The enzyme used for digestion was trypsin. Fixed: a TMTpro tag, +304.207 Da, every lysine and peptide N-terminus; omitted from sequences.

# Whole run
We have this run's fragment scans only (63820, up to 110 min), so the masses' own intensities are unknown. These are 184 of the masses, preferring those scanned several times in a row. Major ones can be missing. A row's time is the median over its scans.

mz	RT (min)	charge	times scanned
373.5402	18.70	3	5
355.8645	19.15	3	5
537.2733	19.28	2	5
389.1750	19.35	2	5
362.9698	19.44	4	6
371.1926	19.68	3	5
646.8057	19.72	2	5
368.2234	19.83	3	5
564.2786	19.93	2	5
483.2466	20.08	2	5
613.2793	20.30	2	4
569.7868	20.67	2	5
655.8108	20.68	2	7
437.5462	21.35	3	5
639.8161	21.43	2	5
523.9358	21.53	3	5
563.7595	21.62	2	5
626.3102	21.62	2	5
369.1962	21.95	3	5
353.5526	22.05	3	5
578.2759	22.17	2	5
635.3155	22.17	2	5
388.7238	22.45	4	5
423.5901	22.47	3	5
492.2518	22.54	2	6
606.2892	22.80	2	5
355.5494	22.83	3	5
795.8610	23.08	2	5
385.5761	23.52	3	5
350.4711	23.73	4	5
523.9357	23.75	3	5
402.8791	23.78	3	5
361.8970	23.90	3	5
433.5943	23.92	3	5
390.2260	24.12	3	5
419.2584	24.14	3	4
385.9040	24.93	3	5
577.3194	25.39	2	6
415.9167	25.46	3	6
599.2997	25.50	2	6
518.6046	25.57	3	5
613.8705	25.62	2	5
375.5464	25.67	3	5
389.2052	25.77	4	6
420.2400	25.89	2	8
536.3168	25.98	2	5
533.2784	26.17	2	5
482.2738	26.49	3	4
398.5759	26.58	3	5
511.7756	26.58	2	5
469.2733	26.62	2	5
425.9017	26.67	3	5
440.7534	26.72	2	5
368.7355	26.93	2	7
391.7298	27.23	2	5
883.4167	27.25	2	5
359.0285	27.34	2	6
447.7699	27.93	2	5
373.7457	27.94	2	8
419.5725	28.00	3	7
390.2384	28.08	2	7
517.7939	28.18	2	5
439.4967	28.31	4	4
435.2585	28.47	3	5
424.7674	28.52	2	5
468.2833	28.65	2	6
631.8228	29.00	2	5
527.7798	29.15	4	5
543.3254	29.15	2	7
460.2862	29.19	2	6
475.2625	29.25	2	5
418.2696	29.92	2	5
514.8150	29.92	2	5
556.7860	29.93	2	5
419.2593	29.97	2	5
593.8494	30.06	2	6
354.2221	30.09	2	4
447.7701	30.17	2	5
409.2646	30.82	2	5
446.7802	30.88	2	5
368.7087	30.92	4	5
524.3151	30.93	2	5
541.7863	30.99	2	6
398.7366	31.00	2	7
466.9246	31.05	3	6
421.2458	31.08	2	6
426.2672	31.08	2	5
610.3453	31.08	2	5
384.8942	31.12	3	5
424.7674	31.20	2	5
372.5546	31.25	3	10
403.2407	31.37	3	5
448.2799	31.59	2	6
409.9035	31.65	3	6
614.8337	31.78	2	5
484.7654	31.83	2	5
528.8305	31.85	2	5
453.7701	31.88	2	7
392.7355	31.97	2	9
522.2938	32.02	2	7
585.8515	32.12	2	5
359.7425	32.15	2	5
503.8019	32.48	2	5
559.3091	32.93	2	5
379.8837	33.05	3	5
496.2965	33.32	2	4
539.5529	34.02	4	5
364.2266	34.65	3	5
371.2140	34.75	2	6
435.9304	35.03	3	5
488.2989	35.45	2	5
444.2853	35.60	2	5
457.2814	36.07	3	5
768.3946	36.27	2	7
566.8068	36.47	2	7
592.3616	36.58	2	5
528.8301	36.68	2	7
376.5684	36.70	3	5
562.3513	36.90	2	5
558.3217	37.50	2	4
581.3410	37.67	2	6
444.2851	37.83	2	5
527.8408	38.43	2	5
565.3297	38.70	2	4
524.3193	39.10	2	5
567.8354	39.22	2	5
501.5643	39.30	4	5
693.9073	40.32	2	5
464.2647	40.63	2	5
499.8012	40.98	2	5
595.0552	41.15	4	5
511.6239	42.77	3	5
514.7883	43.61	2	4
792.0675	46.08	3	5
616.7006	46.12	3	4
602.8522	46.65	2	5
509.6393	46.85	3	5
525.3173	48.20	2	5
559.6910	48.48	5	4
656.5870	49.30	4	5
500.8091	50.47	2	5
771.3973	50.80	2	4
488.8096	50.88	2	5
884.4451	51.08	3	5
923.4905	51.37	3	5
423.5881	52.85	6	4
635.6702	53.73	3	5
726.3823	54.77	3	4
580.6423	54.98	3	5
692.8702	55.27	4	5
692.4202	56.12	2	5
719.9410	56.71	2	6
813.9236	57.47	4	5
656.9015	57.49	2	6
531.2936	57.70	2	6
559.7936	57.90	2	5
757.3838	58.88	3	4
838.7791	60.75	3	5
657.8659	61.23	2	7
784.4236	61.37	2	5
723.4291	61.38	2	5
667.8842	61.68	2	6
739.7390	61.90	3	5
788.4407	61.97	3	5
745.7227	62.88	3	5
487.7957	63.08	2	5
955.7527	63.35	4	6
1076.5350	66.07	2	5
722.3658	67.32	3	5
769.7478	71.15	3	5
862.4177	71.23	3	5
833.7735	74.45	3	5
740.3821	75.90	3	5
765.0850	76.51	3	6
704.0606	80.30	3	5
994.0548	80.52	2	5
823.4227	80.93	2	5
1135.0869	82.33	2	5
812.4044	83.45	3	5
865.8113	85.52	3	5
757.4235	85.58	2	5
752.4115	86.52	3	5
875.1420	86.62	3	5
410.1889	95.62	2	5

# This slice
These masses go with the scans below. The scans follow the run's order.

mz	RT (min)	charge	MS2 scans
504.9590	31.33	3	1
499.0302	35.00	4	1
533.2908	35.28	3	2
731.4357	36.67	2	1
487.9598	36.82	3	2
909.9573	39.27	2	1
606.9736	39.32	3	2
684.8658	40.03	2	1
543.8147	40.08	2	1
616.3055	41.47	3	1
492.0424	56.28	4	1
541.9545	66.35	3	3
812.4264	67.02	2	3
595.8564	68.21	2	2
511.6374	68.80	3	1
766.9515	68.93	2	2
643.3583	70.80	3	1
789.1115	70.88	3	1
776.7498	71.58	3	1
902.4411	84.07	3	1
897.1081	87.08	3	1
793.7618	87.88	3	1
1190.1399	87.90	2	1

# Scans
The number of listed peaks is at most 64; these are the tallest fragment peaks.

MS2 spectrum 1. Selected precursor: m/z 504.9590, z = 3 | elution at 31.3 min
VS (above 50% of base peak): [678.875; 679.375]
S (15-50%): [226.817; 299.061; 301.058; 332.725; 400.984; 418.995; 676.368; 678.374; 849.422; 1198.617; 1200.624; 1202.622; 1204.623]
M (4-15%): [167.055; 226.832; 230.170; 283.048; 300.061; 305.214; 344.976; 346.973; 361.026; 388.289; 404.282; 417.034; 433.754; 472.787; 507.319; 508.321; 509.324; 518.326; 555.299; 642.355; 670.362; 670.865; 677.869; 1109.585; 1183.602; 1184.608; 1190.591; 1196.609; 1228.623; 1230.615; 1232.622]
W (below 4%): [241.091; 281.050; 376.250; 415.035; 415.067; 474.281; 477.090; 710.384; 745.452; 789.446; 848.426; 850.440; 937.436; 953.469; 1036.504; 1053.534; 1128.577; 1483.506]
Best match: VNESDKGR
Estimated confidence: 0.90
Assignments: 332.725 is y3²⁺ | 433.754 is y5²⁺ | 1109.585 is y7 | 555.299 is y7²⁺ | 404.282 is b1 | 518.326 is b2 | 849.422 is b5 | 305.214 is whole tag

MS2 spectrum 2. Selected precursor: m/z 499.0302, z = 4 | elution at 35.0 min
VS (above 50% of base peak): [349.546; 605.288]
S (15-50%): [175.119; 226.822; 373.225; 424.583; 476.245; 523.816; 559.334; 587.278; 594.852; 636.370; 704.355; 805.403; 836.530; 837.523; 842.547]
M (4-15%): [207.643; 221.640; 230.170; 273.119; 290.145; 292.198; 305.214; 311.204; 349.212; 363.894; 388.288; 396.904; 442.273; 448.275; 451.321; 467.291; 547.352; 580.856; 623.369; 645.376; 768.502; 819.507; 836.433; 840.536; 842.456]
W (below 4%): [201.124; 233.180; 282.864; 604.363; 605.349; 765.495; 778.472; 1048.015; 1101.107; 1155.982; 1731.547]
Best match: HKGDAATVESVDR
Estimated confidence: 0.99
Assignments: 175.119 is y1 | 290.145 is y2 | 476.245 is y4 | 605.288 is y5 | 704.355 is y6 | 805.403 is y7 | 442.273 is b1 | 221.640 is b1²⁺ | 292.198 is b2³⁺ | 311.204 is b3³⁺ | 523.816 is b4²⁺ | 349.546 is b4³⁺ | 559.334 is b5²⁺ | 373.225 is b5³⁺ | 594.852 is b6²⁺ | 396.904 is b6³⁺ | 645.376 is b7²⁺ | 273.119 is y2-NH3 | 587.278 is y5-H2O | 636.370 is b7-H2O²⁺ | 201.124 is internal-TV | 305.214 is whole tag

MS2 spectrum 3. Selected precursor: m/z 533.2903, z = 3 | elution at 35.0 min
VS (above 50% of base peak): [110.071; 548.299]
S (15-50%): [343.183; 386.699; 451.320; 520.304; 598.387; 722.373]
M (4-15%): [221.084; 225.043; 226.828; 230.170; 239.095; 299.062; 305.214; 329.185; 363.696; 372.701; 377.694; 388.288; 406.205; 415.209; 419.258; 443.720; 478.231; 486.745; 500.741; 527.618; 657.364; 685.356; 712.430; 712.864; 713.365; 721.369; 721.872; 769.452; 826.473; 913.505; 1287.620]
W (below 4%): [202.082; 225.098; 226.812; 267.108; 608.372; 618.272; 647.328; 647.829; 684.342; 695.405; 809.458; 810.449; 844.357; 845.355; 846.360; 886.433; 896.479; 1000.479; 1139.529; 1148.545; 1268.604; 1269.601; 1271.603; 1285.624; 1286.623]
Best match: M[Oxidation]SFEANFK
Estimated confidence: 0.30
Assignments: 451.320 is y1 | 598.387 is y2 | 712.430 is y3 | 886.433 is b5 | 1000.479 is b6 | 695.405 is y3-NH3 | 527.618 is p-NH3³⁺ | 305.214 is whole tag

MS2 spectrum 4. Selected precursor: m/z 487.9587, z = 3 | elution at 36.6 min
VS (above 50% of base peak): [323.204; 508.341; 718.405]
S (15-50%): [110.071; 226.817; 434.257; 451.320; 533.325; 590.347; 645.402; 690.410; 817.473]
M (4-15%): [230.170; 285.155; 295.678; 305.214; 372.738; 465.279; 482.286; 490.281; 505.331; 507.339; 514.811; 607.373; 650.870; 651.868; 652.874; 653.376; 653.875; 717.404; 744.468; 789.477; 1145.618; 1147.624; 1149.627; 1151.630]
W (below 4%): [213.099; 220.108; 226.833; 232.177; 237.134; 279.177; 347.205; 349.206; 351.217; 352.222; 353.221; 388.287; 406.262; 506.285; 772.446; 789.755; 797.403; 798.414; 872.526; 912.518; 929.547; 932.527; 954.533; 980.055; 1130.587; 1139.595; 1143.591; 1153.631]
Best match: EVGQVHGK
Estimated confidence: 0.99
Assignments: 451.320 is y1 | 508.341 is y2 | 645.402 is y3 | 323.204 is y3²⁺ | 744.468 is y4 | 372.738 is y4²⁺ | 872.526 is y5 | 929.547 is y6 | 465.279 is y6²⁺ | 514.811 is y7²⁺ | 434.257 is b1 | 533.325 is b2 | 590.347 is b3 | 718.405 is b4 | 817.473 is b5 | 954.533 is b6 | 506.285 is b7²⁺ | 912.518 is y6-NH3 | 406.262 is a1 | 505.331 is a2 | 690.410 is a4 | 789.477 is a5 | 482.286 is p-NH3³⁺ | 237.134 is internal-VH | 285.155 is internal-VGQ | 110.071 is imm. H | 305.214 is whole tag

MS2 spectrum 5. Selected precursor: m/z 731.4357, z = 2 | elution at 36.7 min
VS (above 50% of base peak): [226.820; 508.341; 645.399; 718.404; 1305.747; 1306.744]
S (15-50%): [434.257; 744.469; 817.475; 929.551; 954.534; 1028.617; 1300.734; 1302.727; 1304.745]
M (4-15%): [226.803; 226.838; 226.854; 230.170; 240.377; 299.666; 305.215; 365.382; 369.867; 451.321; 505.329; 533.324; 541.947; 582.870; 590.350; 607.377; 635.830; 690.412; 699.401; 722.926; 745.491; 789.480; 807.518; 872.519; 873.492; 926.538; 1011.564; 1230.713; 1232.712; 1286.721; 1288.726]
The same neutral mass as scan 4, in a different charge state and at about the same time. Recurring here: scan 4's b5, b6, y1, y2, y3, y4, y5 and y6.
Best match: EVGQVHGK
Estimated confidence: 0.99
Assignments: 451.321 is y1 | 508.341 is y2 | 645.399 is y3 | 744.469 is y4 | 872.519 is y5 | 929.551 is y6 | 1028.617 is y7 | 434.257 is b1 | 533.324 is b2 | 590.350 is b3 | 718.404 is b4 | 817.475 is b5 | 954.534 is b6 | 1011.564 is b7 | 505.329 is a2 | 690.412 is a4 | 789.480 is a5 | 926.538 is a6 | 722.926 is p-NH3²⁺ | 305.215 is whole tag

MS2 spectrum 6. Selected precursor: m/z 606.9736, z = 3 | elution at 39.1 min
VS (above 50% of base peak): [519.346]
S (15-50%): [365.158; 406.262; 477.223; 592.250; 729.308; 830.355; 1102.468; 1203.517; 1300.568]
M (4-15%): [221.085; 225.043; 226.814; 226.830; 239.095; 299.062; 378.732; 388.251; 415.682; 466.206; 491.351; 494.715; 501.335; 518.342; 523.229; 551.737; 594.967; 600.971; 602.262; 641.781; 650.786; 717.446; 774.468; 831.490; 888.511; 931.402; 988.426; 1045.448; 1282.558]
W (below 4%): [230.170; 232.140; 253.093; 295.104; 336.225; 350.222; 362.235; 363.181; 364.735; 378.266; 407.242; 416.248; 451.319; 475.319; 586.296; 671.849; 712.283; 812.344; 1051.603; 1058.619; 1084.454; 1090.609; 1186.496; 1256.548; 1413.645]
Best match: TLPTGGGTTHDNMGR
Estimated confidence: 0.99
Assignments: 232.140 is y2 | 363.181 is y3 | 477.223 is y4 | 592.250 is y5 | 729.308 is y6 | 365.158 is y6²⁺ | 830.355 is y7 | 415.682 is y7²⁺ | 931.402 is y8 | 466.206 is y8²⁺ | 988.426 is y9 | 494.715 is y9²⁺ | 1045.448 is y10 | 523.229 is y10²⁺ | 1102.468 is y11 | 551.737 is y11²⁺ | 1203.517 is y12 | 602.262 is y12²⁺ | 1300.568 is y13 | 650.786 is y13²⁺ | 1413.645 is y14 | 406.262 is b1 | 519.346 is b2 | 717.446 is b4 | 774.468 is b5 | 831.490 is b6 | 888.511 is b7 | 1090.609 is b9 | 671.849 is b11²⁺ | 712.283 is y6-NH3 | 812.344 is y7-H2O | 1084.454 is y11-H2O | 1186.496 is y12-NH3 | 1282.558 is y13-H2O | 641.781 is y13-H2O²⁺ | 501.335 is b2-H2O | 378.266 is a1 | 491.351 is a2 | 600.971 is p-H2O³⁺ | 253.093 is internal-HD

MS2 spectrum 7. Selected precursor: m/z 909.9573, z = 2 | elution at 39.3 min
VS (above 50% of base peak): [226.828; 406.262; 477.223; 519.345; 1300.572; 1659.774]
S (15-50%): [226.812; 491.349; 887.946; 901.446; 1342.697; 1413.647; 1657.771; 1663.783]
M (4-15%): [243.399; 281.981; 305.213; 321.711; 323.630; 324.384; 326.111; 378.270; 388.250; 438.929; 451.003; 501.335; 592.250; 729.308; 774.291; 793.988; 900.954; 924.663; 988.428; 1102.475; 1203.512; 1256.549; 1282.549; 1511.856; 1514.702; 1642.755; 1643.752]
Same neutral mass as scan 6, at another charge and at about the same time. The peaks in common include scan 6's y4, y5, y6, y9, y11, y12, y13 and y14.
Best match: TLPTGGGTTHDNMGR
Estimated confidence: 0.99
Assignments: 477.223 is y4 | 592.250 is y5 | 729.308 is y6 | 988.428 is y9 | 1102.475 is y11 | 1203.512 is y12 | 1300.572 is y13 | 1413.647 is y14 | 406.262 is b1 | 519.345 is b2 | 1342.697 is b11 | 1282.549 is y13-H2O | 501.335 is b2-H2O | 378.270 is a1 | 491.349 is a2 | 900.954 is p-H2O²⁺ | 901.446 is p-NH3²⁺ | 305.213 is whole tag

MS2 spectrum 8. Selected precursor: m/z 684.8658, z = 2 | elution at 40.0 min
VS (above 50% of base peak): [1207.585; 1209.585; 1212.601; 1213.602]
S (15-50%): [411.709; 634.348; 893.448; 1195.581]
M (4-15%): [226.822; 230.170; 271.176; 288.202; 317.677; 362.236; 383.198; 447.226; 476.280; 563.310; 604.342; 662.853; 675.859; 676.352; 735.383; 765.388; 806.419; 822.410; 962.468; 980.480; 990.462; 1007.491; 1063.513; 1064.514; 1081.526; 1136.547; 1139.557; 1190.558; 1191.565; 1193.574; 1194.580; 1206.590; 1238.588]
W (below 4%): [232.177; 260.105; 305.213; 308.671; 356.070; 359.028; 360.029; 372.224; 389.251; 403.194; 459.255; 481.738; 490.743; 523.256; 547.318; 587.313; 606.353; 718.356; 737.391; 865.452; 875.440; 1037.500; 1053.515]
Best match: GNSAMGASTLR
Estimated confidence: 0.99
Assignments: 288.202 is y2 | 389.251 is y3 | 547.318 is y5 | 604.342 is y6 | 735.383 is y7 | 806.419 is y8 | 447.226 is y9²⁺ | 1007.491 is y10 | 362.236 is b1 | 476.280 is b2 | 563.310 is b3 | 634.348 is b4 | 765.388 is b5 | 822.410 is b6 | 893.448 is b7 | 980.480 is b8 | 1081.526 is b9 | 271.176 is y2-NH3 | 372.224 is y3-NH3 | 587.313 is y6-NH3 | 718.356 is y7-NH3 | 990.462 is y10-NH3 | 459.255 is b2-NH3 | 875.440 is b7-H2O | 962.468 is b8-H2O | 1063.513 is b9-H2O | 606.353 is a4 | 737.391 is a5 | 865.452 is a7 | 675.859 is p-H2O²⁺ | 676.352 is p-NH3²⁺ | 260.105 is internal-AMG | 305.213 is whole tag

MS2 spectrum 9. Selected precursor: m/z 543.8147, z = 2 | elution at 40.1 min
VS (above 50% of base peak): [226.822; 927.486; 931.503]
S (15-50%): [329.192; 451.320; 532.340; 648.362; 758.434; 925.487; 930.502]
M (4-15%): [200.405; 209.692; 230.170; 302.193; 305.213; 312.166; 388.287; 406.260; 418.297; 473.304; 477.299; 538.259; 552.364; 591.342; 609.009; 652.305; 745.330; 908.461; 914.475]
Best match: no confident match

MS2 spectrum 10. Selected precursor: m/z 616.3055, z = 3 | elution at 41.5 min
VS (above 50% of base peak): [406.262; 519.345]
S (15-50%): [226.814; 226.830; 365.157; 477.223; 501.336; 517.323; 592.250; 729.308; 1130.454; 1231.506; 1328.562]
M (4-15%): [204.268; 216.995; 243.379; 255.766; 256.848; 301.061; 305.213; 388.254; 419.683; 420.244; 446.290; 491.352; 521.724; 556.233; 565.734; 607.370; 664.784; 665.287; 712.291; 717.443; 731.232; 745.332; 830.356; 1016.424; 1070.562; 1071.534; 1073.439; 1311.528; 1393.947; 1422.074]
Relative to scan 7, the neutral mass is about 27.99 Da heavier. Recurring here: that scan's b1, b2, y4, y5 and y6. Shifted by that mass: scan 7's y9 to 1016.424, y11 to 1130.454, y12 to 1231.506, y13 to 1328.562.
Best match: TLPTGGGT[Formyl]THDNMGR
Estimated confidence: 0.85
Assignments: 477.223 is y4 | 592.250 is y5 | 729.308 is y6 | 365.157 is y6²⁺ | 830.356 is y7 | 1016.424 is y9 | 1073.439 is y10 | 1130.454 is y11 | 565.734 is y11²⁺ | 1231.506 is y12 | 1328.562 is y13 | 664.784 is y13²⁺ | 406.262 is b1 | 519.345 is b2 | 717.443 is b4 | 1311.528 is y13-NH3 | 501.336 is b2-H2O | 491.352 is a2 | 305.213 is whole tag | 665.287 is y13²⁺ isotope

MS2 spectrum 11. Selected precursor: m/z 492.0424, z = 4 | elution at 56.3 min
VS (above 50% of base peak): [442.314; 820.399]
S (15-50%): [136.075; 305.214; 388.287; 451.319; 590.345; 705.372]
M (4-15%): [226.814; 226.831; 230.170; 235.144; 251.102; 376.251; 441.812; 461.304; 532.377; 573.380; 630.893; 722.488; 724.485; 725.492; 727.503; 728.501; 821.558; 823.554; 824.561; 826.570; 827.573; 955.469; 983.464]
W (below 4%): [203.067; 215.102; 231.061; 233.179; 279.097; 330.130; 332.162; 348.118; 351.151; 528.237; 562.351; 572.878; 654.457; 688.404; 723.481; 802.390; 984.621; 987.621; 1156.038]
Best match: ADVDDYVKK
Estimated confidence: 0.99
Assignments: 451.319 is y1 | 442.314 is y2²⁺ | 573.380 is y4²⁺ | 630.893 is y5²⁺ | 688.404 is y6²⁺ | 376.251 is b1 | 590.345 is b3 | 705.372 is b4 | 820.399 is b5 | 983.464 is b6 | 802.390 is b5-H2O | 562.351 is a3 | 955.469 is a6 | 203.067 is internal-DD-CO | 215.102 is internal-DV | 231.061 is internal-DD | 251.102 is internal-DY-CO | 279.097 is internal-DY | 330.130 is internal-DVD | 532.377 is internal-VK | 136.075 is imm. Y | 305.214 is whole tag

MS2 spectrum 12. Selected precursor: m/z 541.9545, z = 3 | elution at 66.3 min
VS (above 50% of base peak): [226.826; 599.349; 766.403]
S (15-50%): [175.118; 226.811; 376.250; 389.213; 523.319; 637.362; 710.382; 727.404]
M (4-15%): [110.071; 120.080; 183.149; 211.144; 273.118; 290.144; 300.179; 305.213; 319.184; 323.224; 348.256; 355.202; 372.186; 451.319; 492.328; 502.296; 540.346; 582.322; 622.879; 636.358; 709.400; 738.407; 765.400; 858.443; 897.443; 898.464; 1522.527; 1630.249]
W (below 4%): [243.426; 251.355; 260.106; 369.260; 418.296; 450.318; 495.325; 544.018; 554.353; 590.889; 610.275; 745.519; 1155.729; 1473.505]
Best match: AFNEMQPIVDR
Estimated confidence: 0.99
Assignments: 175.118 is y1 | 290.144 is y2 | 389.213 is y3 | 502.296 is y4 | 599.349 is y5 | 300.179 is y5²⁺ | 727.404 is y6 | 858.443 is y7 | 376.250 is b1 | 523.319 is b2 | 637.362 is b3 | 766.403 is b4 | 897.443 is b5 | 273.118 is y2-NH3 | 372.186 is y3-NH3 | 582.322 is y5-NH3 | 709.400 is y6-H2O | 710.382 is y6-NH3 | 355.202 is y6-H2O²⁺ | 348.256 is a1 | 495.325 is a2 | 738.407 is a4 | 183.149 is internal-PI-CO | 211.144 is internal-PI | 260.106 is internal-MQ | 120.080 is imm. F | 305.213 is whole tag

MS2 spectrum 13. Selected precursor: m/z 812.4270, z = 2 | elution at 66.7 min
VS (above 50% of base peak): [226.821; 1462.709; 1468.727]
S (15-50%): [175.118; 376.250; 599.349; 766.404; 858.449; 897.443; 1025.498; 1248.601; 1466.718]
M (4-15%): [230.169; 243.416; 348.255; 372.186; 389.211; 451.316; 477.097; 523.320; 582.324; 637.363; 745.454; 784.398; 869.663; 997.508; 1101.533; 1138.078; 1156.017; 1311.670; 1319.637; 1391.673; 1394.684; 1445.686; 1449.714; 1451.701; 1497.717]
Same neutral mass as scan 12, at another charge and at about the same time. Shared peaks include that scan's b2, b3, b4, b5, y1, y3, y5 and y7.
Best match: AFNEMQPIVDR
Estimated confidence: 0.99
Assignments: 175.118 is y1 | 389.211 is y3 | 599.349 is y5 | 858.449 is y7 | 1101.533 is y9 | 1248.601 is y10 | 376.250 is b1 | 523.320 is b2 | 637.363 is b3 | 766.404 is b4 | 897.443 is b5 | 1025.498 is b6 | 372.186 is y3-NH3 | 582.324 is y5-NH3 | 348.255 is a1 | 997.508 is a6

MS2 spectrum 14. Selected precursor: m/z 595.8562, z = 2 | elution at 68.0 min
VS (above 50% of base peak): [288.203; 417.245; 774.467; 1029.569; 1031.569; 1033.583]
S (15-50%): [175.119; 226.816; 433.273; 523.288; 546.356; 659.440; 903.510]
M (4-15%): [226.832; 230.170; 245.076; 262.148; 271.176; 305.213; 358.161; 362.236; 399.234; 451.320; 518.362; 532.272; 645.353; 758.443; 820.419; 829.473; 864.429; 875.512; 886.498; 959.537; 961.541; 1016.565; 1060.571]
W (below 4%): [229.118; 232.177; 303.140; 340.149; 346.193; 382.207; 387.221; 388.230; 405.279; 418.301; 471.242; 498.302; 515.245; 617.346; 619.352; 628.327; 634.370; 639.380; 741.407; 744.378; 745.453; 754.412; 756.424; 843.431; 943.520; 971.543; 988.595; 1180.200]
Best match: GAILDELR
Estimated confidence: 0.99
Assignments: 175.119 is y1 | 288.203 is y2 | 417.245 is y3 | 532.272 is y4 | 645.353 is y5 | 758.443 is y6 | 829.473 is y7 | 362.236 is b1 | 433.273 is b2 | 546.356 is b3 | 659.440 is b4 | 774.467 is b5 | 903.510 is b6 | 271.176 is y2-NH3 | 399.234 is y3-H2O | 515.245 is y4-NH3 | 628.327 is y5-NH3 | 741.407 is y6-NH3 | 405.279 is a2 | 518.362 is a3 | 875.512 is a6 | 229.118 is internal-LD | 245.076 is internal-DE | 340.149 is internal-LDE-H2O | 358.161 is internal-LDE | 471.242 is internal-ILDE | 305.213 is whole tag

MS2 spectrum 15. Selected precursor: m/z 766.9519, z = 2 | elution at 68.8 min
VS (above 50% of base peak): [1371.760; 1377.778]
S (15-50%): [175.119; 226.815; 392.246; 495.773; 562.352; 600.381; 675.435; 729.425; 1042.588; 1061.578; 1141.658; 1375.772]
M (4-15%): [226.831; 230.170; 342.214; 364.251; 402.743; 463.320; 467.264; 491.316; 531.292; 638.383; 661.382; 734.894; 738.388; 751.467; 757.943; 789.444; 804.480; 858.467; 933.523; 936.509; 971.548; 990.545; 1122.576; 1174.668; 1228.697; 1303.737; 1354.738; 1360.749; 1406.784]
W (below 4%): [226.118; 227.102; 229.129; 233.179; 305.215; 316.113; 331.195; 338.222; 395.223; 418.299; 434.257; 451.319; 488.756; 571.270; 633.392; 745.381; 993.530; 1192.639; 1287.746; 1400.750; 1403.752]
Best match: SVALEEGAILAR
Estimated confidence: 0.99
Assignments: 175.119 is y1 | 600.381 is y6 | 729.425 is y7 | 858.467 is y8 | 971.548 is y9 | 1042.588 is y10 | 1141.658 is y11 | 392.246 is b1 | 491.316 is b2 | 562.352 is b3 | 675.435 is b4 | 804.480 is b5 | 933.523 is b6 | 990.545 is b7 | 1061.578 is b8 | 1174.668 is b9 | 1287.746 is b10 | 229.129 is y2-NH3 | 342.214 is y3-NH3 | 364.251 is a1 | 463.320 is a2 | 757.943 is p-H2O²⁺ | 316.113 is internal-EEG | 305.215 is whole tag

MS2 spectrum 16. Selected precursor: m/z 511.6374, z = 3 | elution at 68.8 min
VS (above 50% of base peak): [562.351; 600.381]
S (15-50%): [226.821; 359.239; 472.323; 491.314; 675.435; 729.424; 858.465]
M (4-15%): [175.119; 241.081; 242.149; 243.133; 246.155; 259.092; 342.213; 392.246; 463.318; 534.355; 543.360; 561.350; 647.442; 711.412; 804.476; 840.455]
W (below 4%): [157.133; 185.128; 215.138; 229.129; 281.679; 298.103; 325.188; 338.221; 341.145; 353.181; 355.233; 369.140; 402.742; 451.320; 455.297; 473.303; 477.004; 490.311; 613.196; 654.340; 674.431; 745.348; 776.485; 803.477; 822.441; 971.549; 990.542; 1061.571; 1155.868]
Same neutral mass as scan 15, at another charge and at about the same time. Recurring here: scan 15's b5, b7, b8, y1, y6, y7, y8 and y9.
Best match: SVALEEGAILAR
Estimated confidence: 0.99
Assignments: 175.119 is y1 | 246.155 is y2 | 359.239 is y3 | 472.323 is y4 | 543.360 is y5 | 600.381 is y6 | 729.424 is y7 | 858.465 is y8 | 971.549 is y9 | 392.246 is b1 | 491.314 is b2 | 562.351 is b3 | 675.435 is b4 | 804.476 is b5 | 990.542 is b7 | 1061.571 is b8 | 229.129 is y2-NH3 | 342.213 is y3-NH3 | 455.297 is y4-NH3 | 711.412 is y7-H2O | 840.455 is y8-H2O | 473.303 is b2-H2O | 463.318 is a2 | 534.355 is a3 | 647.442 is a4 | 776.485 is a5 | 157.133 is internal-AL-CO | 185.128 is internal-AL | 215.138 is internal-LE-CO | 241.081 is internal-EE-H2O | 242.149 is internal-GAI | 243.133 is internal-LE | 259.092 is internal-EE | 355.233 is internal-GAIL

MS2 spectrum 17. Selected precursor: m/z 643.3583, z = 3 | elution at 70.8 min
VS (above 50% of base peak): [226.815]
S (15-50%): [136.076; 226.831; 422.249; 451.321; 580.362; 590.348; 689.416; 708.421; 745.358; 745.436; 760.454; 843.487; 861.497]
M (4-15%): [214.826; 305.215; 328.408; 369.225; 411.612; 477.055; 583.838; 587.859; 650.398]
Best match: LGDVATVEMGAEK
Estimated confidence: 0.95
Assignments: 451.321 is y1 | 580.362 is y2 | 708.421 is y4 | 590.348 is b3 | 689.416 is b4 | 760.454 is b5 | 861.497 is b6 | 843.487 is b6-H2O | 305.215 is whole tag

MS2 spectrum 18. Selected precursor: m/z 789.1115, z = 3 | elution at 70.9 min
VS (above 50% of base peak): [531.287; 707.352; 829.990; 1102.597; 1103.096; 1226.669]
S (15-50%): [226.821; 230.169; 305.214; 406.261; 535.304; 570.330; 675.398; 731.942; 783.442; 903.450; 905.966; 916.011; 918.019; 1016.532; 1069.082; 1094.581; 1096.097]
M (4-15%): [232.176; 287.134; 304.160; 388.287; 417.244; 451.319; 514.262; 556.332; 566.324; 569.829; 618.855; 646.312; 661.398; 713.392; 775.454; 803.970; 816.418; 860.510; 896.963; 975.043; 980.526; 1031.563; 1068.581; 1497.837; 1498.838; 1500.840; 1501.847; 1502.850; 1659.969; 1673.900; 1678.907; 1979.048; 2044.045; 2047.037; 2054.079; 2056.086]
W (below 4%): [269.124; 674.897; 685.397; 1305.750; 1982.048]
Best match: TEGDKPILSGIDNLER
Estimated confidence: 0.99
Assignments: 304.160 is y2 | 417.244 is y3 | 531.287 is y4 | 646.312 is y5 | 816.418 is y7 | 903.450 is y8 | 1016.532 is y9 | 1226.669 is y11 | 829.990 is y12²⁺ | 916.011 is y14²⁺ | 980.526 is y15²⁺ | 406.261 is b1 | 535.304 is b2 | 707.352 is b4 | 570.330 is b5²⁺ | 618.855 is b6²⁺ | 675.398 is b7²⁺ | 731.942 is b8²⁺ | 775.454 is b9²⁺ | 803.970 is b10²⁺ | 860.510 is b11²⁺ | 918.019 is b12²⁺ | 975.043 is b13²⁺ | 1096.097 is b15²⁺ | 287.134 is y2-NH3 | 514.262 is y4-NH3 | 305.214 is whole tag

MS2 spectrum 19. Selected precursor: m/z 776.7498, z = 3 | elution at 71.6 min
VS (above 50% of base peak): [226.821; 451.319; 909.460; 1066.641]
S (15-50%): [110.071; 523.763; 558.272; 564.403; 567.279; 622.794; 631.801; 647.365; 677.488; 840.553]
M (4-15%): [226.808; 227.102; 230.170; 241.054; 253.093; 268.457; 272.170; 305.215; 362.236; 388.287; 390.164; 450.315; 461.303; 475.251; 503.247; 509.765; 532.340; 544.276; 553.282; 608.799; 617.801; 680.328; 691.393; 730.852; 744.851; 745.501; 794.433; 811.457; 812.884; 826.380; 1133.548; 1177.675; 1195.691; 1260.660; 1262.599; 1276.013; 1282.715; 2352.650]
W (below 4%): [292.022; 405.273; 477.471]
Best match: GVADFDHSEPEYLIK
Estimated confidence: 0.99
Assignments: 451.319 is y1 | 564.403 is y2 | 677.488 is y3 | 840.553 is y4 | 1066.641 is y6 | 1195.691 is y7 | 1282.715 is y8 | 362.236 is b1 | 461.303 is b2 | 532.340 is b3 | 647.365 is b4 | 794.433 is b5 | 909.460 is b6 | 523.763 is b7²⁺ | 1133.548 is b8 | 567.279 is b8²⁺ | 1262.599 is b9 | 631.801 is b9²⁺ | 680.328 is b10²⁺ | 744.851 is b11²⁺ | 826.380 is b12²⁺ | 1177.675 is y7-H2O | 558.272 is b8-H2O²⁺ | 622.794 is b9-H2O²⁺ | 227.102 is internal-EP | 253.093 is internal-DH | 390.164 is internal-PEY | 503.247 is internal-PEYL | 110.071 is imm. H | 305.215 is whole tag

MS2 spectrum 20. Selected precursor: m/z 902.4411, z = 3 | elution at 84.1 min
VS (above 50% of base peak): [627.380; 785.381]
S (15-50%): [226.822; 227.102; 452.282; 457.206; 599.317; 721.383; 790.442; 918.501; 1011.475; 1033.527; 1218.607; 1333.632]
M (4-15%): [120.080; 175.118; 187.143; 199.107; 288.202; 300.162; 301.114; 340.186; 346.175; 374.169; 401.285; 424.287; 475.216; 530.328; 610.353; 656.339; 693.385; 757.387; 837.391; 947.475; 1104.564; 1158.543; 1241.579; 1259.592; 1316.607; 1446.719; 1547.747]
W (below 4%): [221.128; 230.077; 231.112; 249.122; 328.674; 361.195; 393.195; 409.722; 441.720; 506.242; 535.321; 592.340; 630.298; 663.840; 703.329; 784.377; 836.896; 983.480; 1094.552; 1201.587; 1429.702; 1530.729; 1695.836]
Best match: FM[Oxidation]GEPEFTIDNADQYPEILR
Estimated confidence: 0.99
Assignments: 175.118 is y1 | 288.202 is y2 | 401.285 is y3 | 530.328 is y4 | 627.380 is y5 | 790.442 is y6 | 918.501 is y7 | 1033.527 is y8 | 1104.564 is y9 | 1218.607 is y10 | 1333.632 is y11 | 1446.719 is y12 | 452.282 is b1 | 599.317 is b2 | 656.339 is b3 | 785.381 is b4 | 1011.475 is b6 | 1158.543 is b7 | 1259.592 is b8 | 610.353 is y5-NH3 | 1201.587 is y10-NH3 | 1316.607 is y11-NH3 | 1429.702 is y12-NH3 | 1530.729 is y13-NH3 | 535.321 is b2-CH4SO | 592.340 is b3-CH4SO | 721.383 is b4-CH4SO | 947.475 is b6-CH4SO | 1094.552 is b7-CH4SO | 1241.579 is b8-H2O | 424.287 is a1 | 757.387 is a4 | 983.480 is a6 | 199.107 is internal-EP-CO | 221.128 is internal-FT-CO | 227.102 is internal-EP | 230.077 is internal-DN | 231.112 is internal-FT-H2O | 249.122 is internal-FT | 301.114 is internal-DNA | 340.186 is internal-PEI | 374.169 is internal-PEF | 475.216 is internal-PEFT | 703.329 is internal-PEFTID | 120.080 is imm. F

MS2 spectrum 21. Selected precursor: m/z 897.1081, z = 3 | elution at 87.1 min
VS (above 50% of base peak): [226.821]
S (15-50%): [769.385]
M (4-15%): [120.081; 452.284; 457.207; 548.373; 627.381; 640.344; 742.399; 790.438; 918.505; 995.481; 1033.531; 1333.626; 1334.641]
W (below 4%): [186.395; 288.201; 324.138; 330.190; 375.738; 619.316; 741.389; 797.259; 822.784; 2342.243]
Against scan 20, the neutral mass is about 16.00 Da lighter. Recurring here: scan 20's b1, y2, y5, y6, y7, y8 and y11. Moved by the same mass: that scan's b3 to 640.344, b4 to 769.385, b6 to 995.481.
Best match: FMGEPEFTIDNADQYPEILR
Estimated confidence: 0.99
Assignments: 288.201 is y2 | 627.381 is y5 | 790.438 is y6 | 918.505 is y7 | 1033.531 is y8 | 1333.626 is y11 | 452.284 is b1 | 640.344 is b3 | 769.385 is b4 | 995.481 is b6 | 741.389 is a4 | 120.081 is imm. F

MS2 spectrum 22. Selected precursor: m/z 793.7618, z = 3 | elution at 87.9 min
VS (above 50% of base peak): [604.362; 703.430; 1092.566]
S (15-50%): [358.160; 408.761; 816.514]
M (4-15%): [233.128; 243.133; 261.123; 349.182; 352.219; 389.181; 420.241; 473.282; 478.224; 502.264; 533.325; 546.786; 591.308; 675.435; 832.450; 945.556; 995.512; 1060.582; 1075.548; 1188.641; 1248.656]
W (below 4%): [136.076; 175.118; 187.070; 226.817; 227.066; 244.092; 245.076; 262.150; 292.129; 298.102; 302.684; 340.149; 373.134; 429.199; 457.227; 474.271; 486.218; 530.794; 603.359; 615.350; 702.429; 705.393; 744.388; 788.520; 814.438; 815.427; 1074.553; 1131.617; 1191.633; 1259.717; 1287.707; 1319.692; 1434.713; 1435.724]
Best match: DIAVLEDAGVPYQLLESSR
Estimated confidence: 0.99
Assignments: 175.118 is y1 | 262.150 is y2 | 349.182 is y3 | 478.224 is y4 | 591.308 is y5 | 832.450 is y7 | 995.512 is y8 | 1092.566 is y9 | 546.786 is y9²⁺ | 1191.633 is y10 | 1248.656 is y11 | 1319.692 is y12 | 1434.713 is y13 | 420.241 is b1 | 533.325 is b2 | 604.362 is b3 | 703.430 is b4 | 816.514 is b5 | 945.556 is b6 | 1060.582 is b7 | 1131.617 is b8 | 1188.641 is b9 | 1287.707 is b10 | 814.438 is y7-H2O | 815.427 is y7-NH3 | 1074.553 is y9-H2O | 1075.548 is y9-NH3 | 675.435 is a4 | 788.520 is a5 | 1259.717 is a10 | 187.070 is internal-DA | 227.066 is internal-ED-H2O | 233.128 is internal-PY-CO | 243.133 is internal-LE | 244.092 is internal-DAG | 245.076 is internal-ED | 261.123 is internal-PY | 292.129 is internal-YQ | 340.149 is internal-LED-H2O | 358.160 is internal-LED | 373.134 is internal-EDAG | 389.181 is internal-PYQ | 429.199 is internal-LEDA | 457.227 is internal-VLED | 502.264 is internal-PYQL | 615.350 is internal-PYQLL | 744.388 is internal-PYQLLE | 136.076 is imm. Y | 1435.724 is y13 isotope

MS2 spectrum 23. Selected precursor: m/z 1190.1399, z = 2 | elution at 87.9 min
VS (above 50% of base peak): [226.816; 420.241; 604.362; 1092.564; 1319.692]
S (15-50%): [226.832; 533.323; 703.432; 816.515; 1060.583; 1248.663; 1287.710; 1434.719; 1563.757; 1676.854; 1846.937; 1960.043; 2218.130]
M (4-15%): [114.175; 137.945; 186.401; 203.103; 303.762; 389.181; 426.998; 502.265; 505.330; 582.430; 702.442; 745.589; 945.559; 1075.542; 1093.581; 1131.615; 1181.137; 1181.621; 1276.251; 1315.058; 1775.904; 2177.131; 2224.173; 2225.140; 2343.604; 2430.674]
The same neutral mass as scan 22, at another charge and at about the same time. Shared peaks include scan 22's b6, b7, b8, b10, y9, y11, y12 and y13.
Best match: DIAVLEDAGVPYQLLESSR
Estimated confidence: 0.99
Assignments: 1092.564 is y9 | 1248.663 is y11 | 1319.692 is y12 | 1434.719 is y13 | 1563.757 is y14 | 1676.854 is y15 | 1775.904 is y16 | 1846.937 is y17 | 1960.043 is y18 | 420.241 is b1 | 533.323 is b2 | 604.362 is b3 | 703.432 is b4 | 816.515 is b5 | 945.559 is b6 | 1060.583 is b7 | 1131.615 is b8 | 1287.710 is b10 | 1075.542 is y9-NH3 | 505.330 is a2 | 1181.137 is p-H2O²⁺ | 1181.621 is p-NH3²⁺ | 389.181 is internal-PYQ | 502.265 is internal-PYQL

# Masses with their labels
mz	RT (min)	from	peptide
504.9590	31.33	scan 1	VNESDKGR
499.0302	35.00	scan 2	HKGDAATVESVDR
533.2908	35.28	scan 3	M[Oxidation]SFEANFK (only a guess)
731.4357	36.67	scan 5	EVGQVHGK
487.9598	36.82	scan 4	EVGQVHGK
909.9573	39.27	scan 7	TLPTGGGTTHDNMGR
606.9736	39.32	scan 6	TLPTGGGTTHDNMGR
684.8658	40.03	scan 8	GNSAMGASTLR
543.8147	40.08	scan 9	unlabelled
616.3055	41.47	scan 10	TLPTGGGT[Formyl]THDNMGR
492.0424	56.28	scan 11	ADVDDYVKK
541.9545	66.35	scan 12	AFNEMQPIVDR
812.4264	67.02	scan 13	AFNEMQPIVDR
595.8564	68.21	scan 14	GAILDELR
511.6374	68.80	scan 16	SVALEEGAILAR
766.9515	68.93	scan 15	SVALEEGAILAR
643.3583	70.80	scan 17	LGDVATVEMGAEK
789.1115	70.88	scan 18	TEGDKPILSGIDNLER
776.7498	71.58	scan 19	GVADFDHSEPEYLIK
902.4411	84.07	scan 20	FM[Oxidation]GEPEFTIDNADQYPEILR
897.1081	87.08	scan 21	FMGEPEFTIDNADQYPEILR
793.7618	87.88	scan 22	DIAVLEDAGVPYQLLESSR
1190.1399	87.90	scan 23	DIAVLEDAGVPYQLLESSR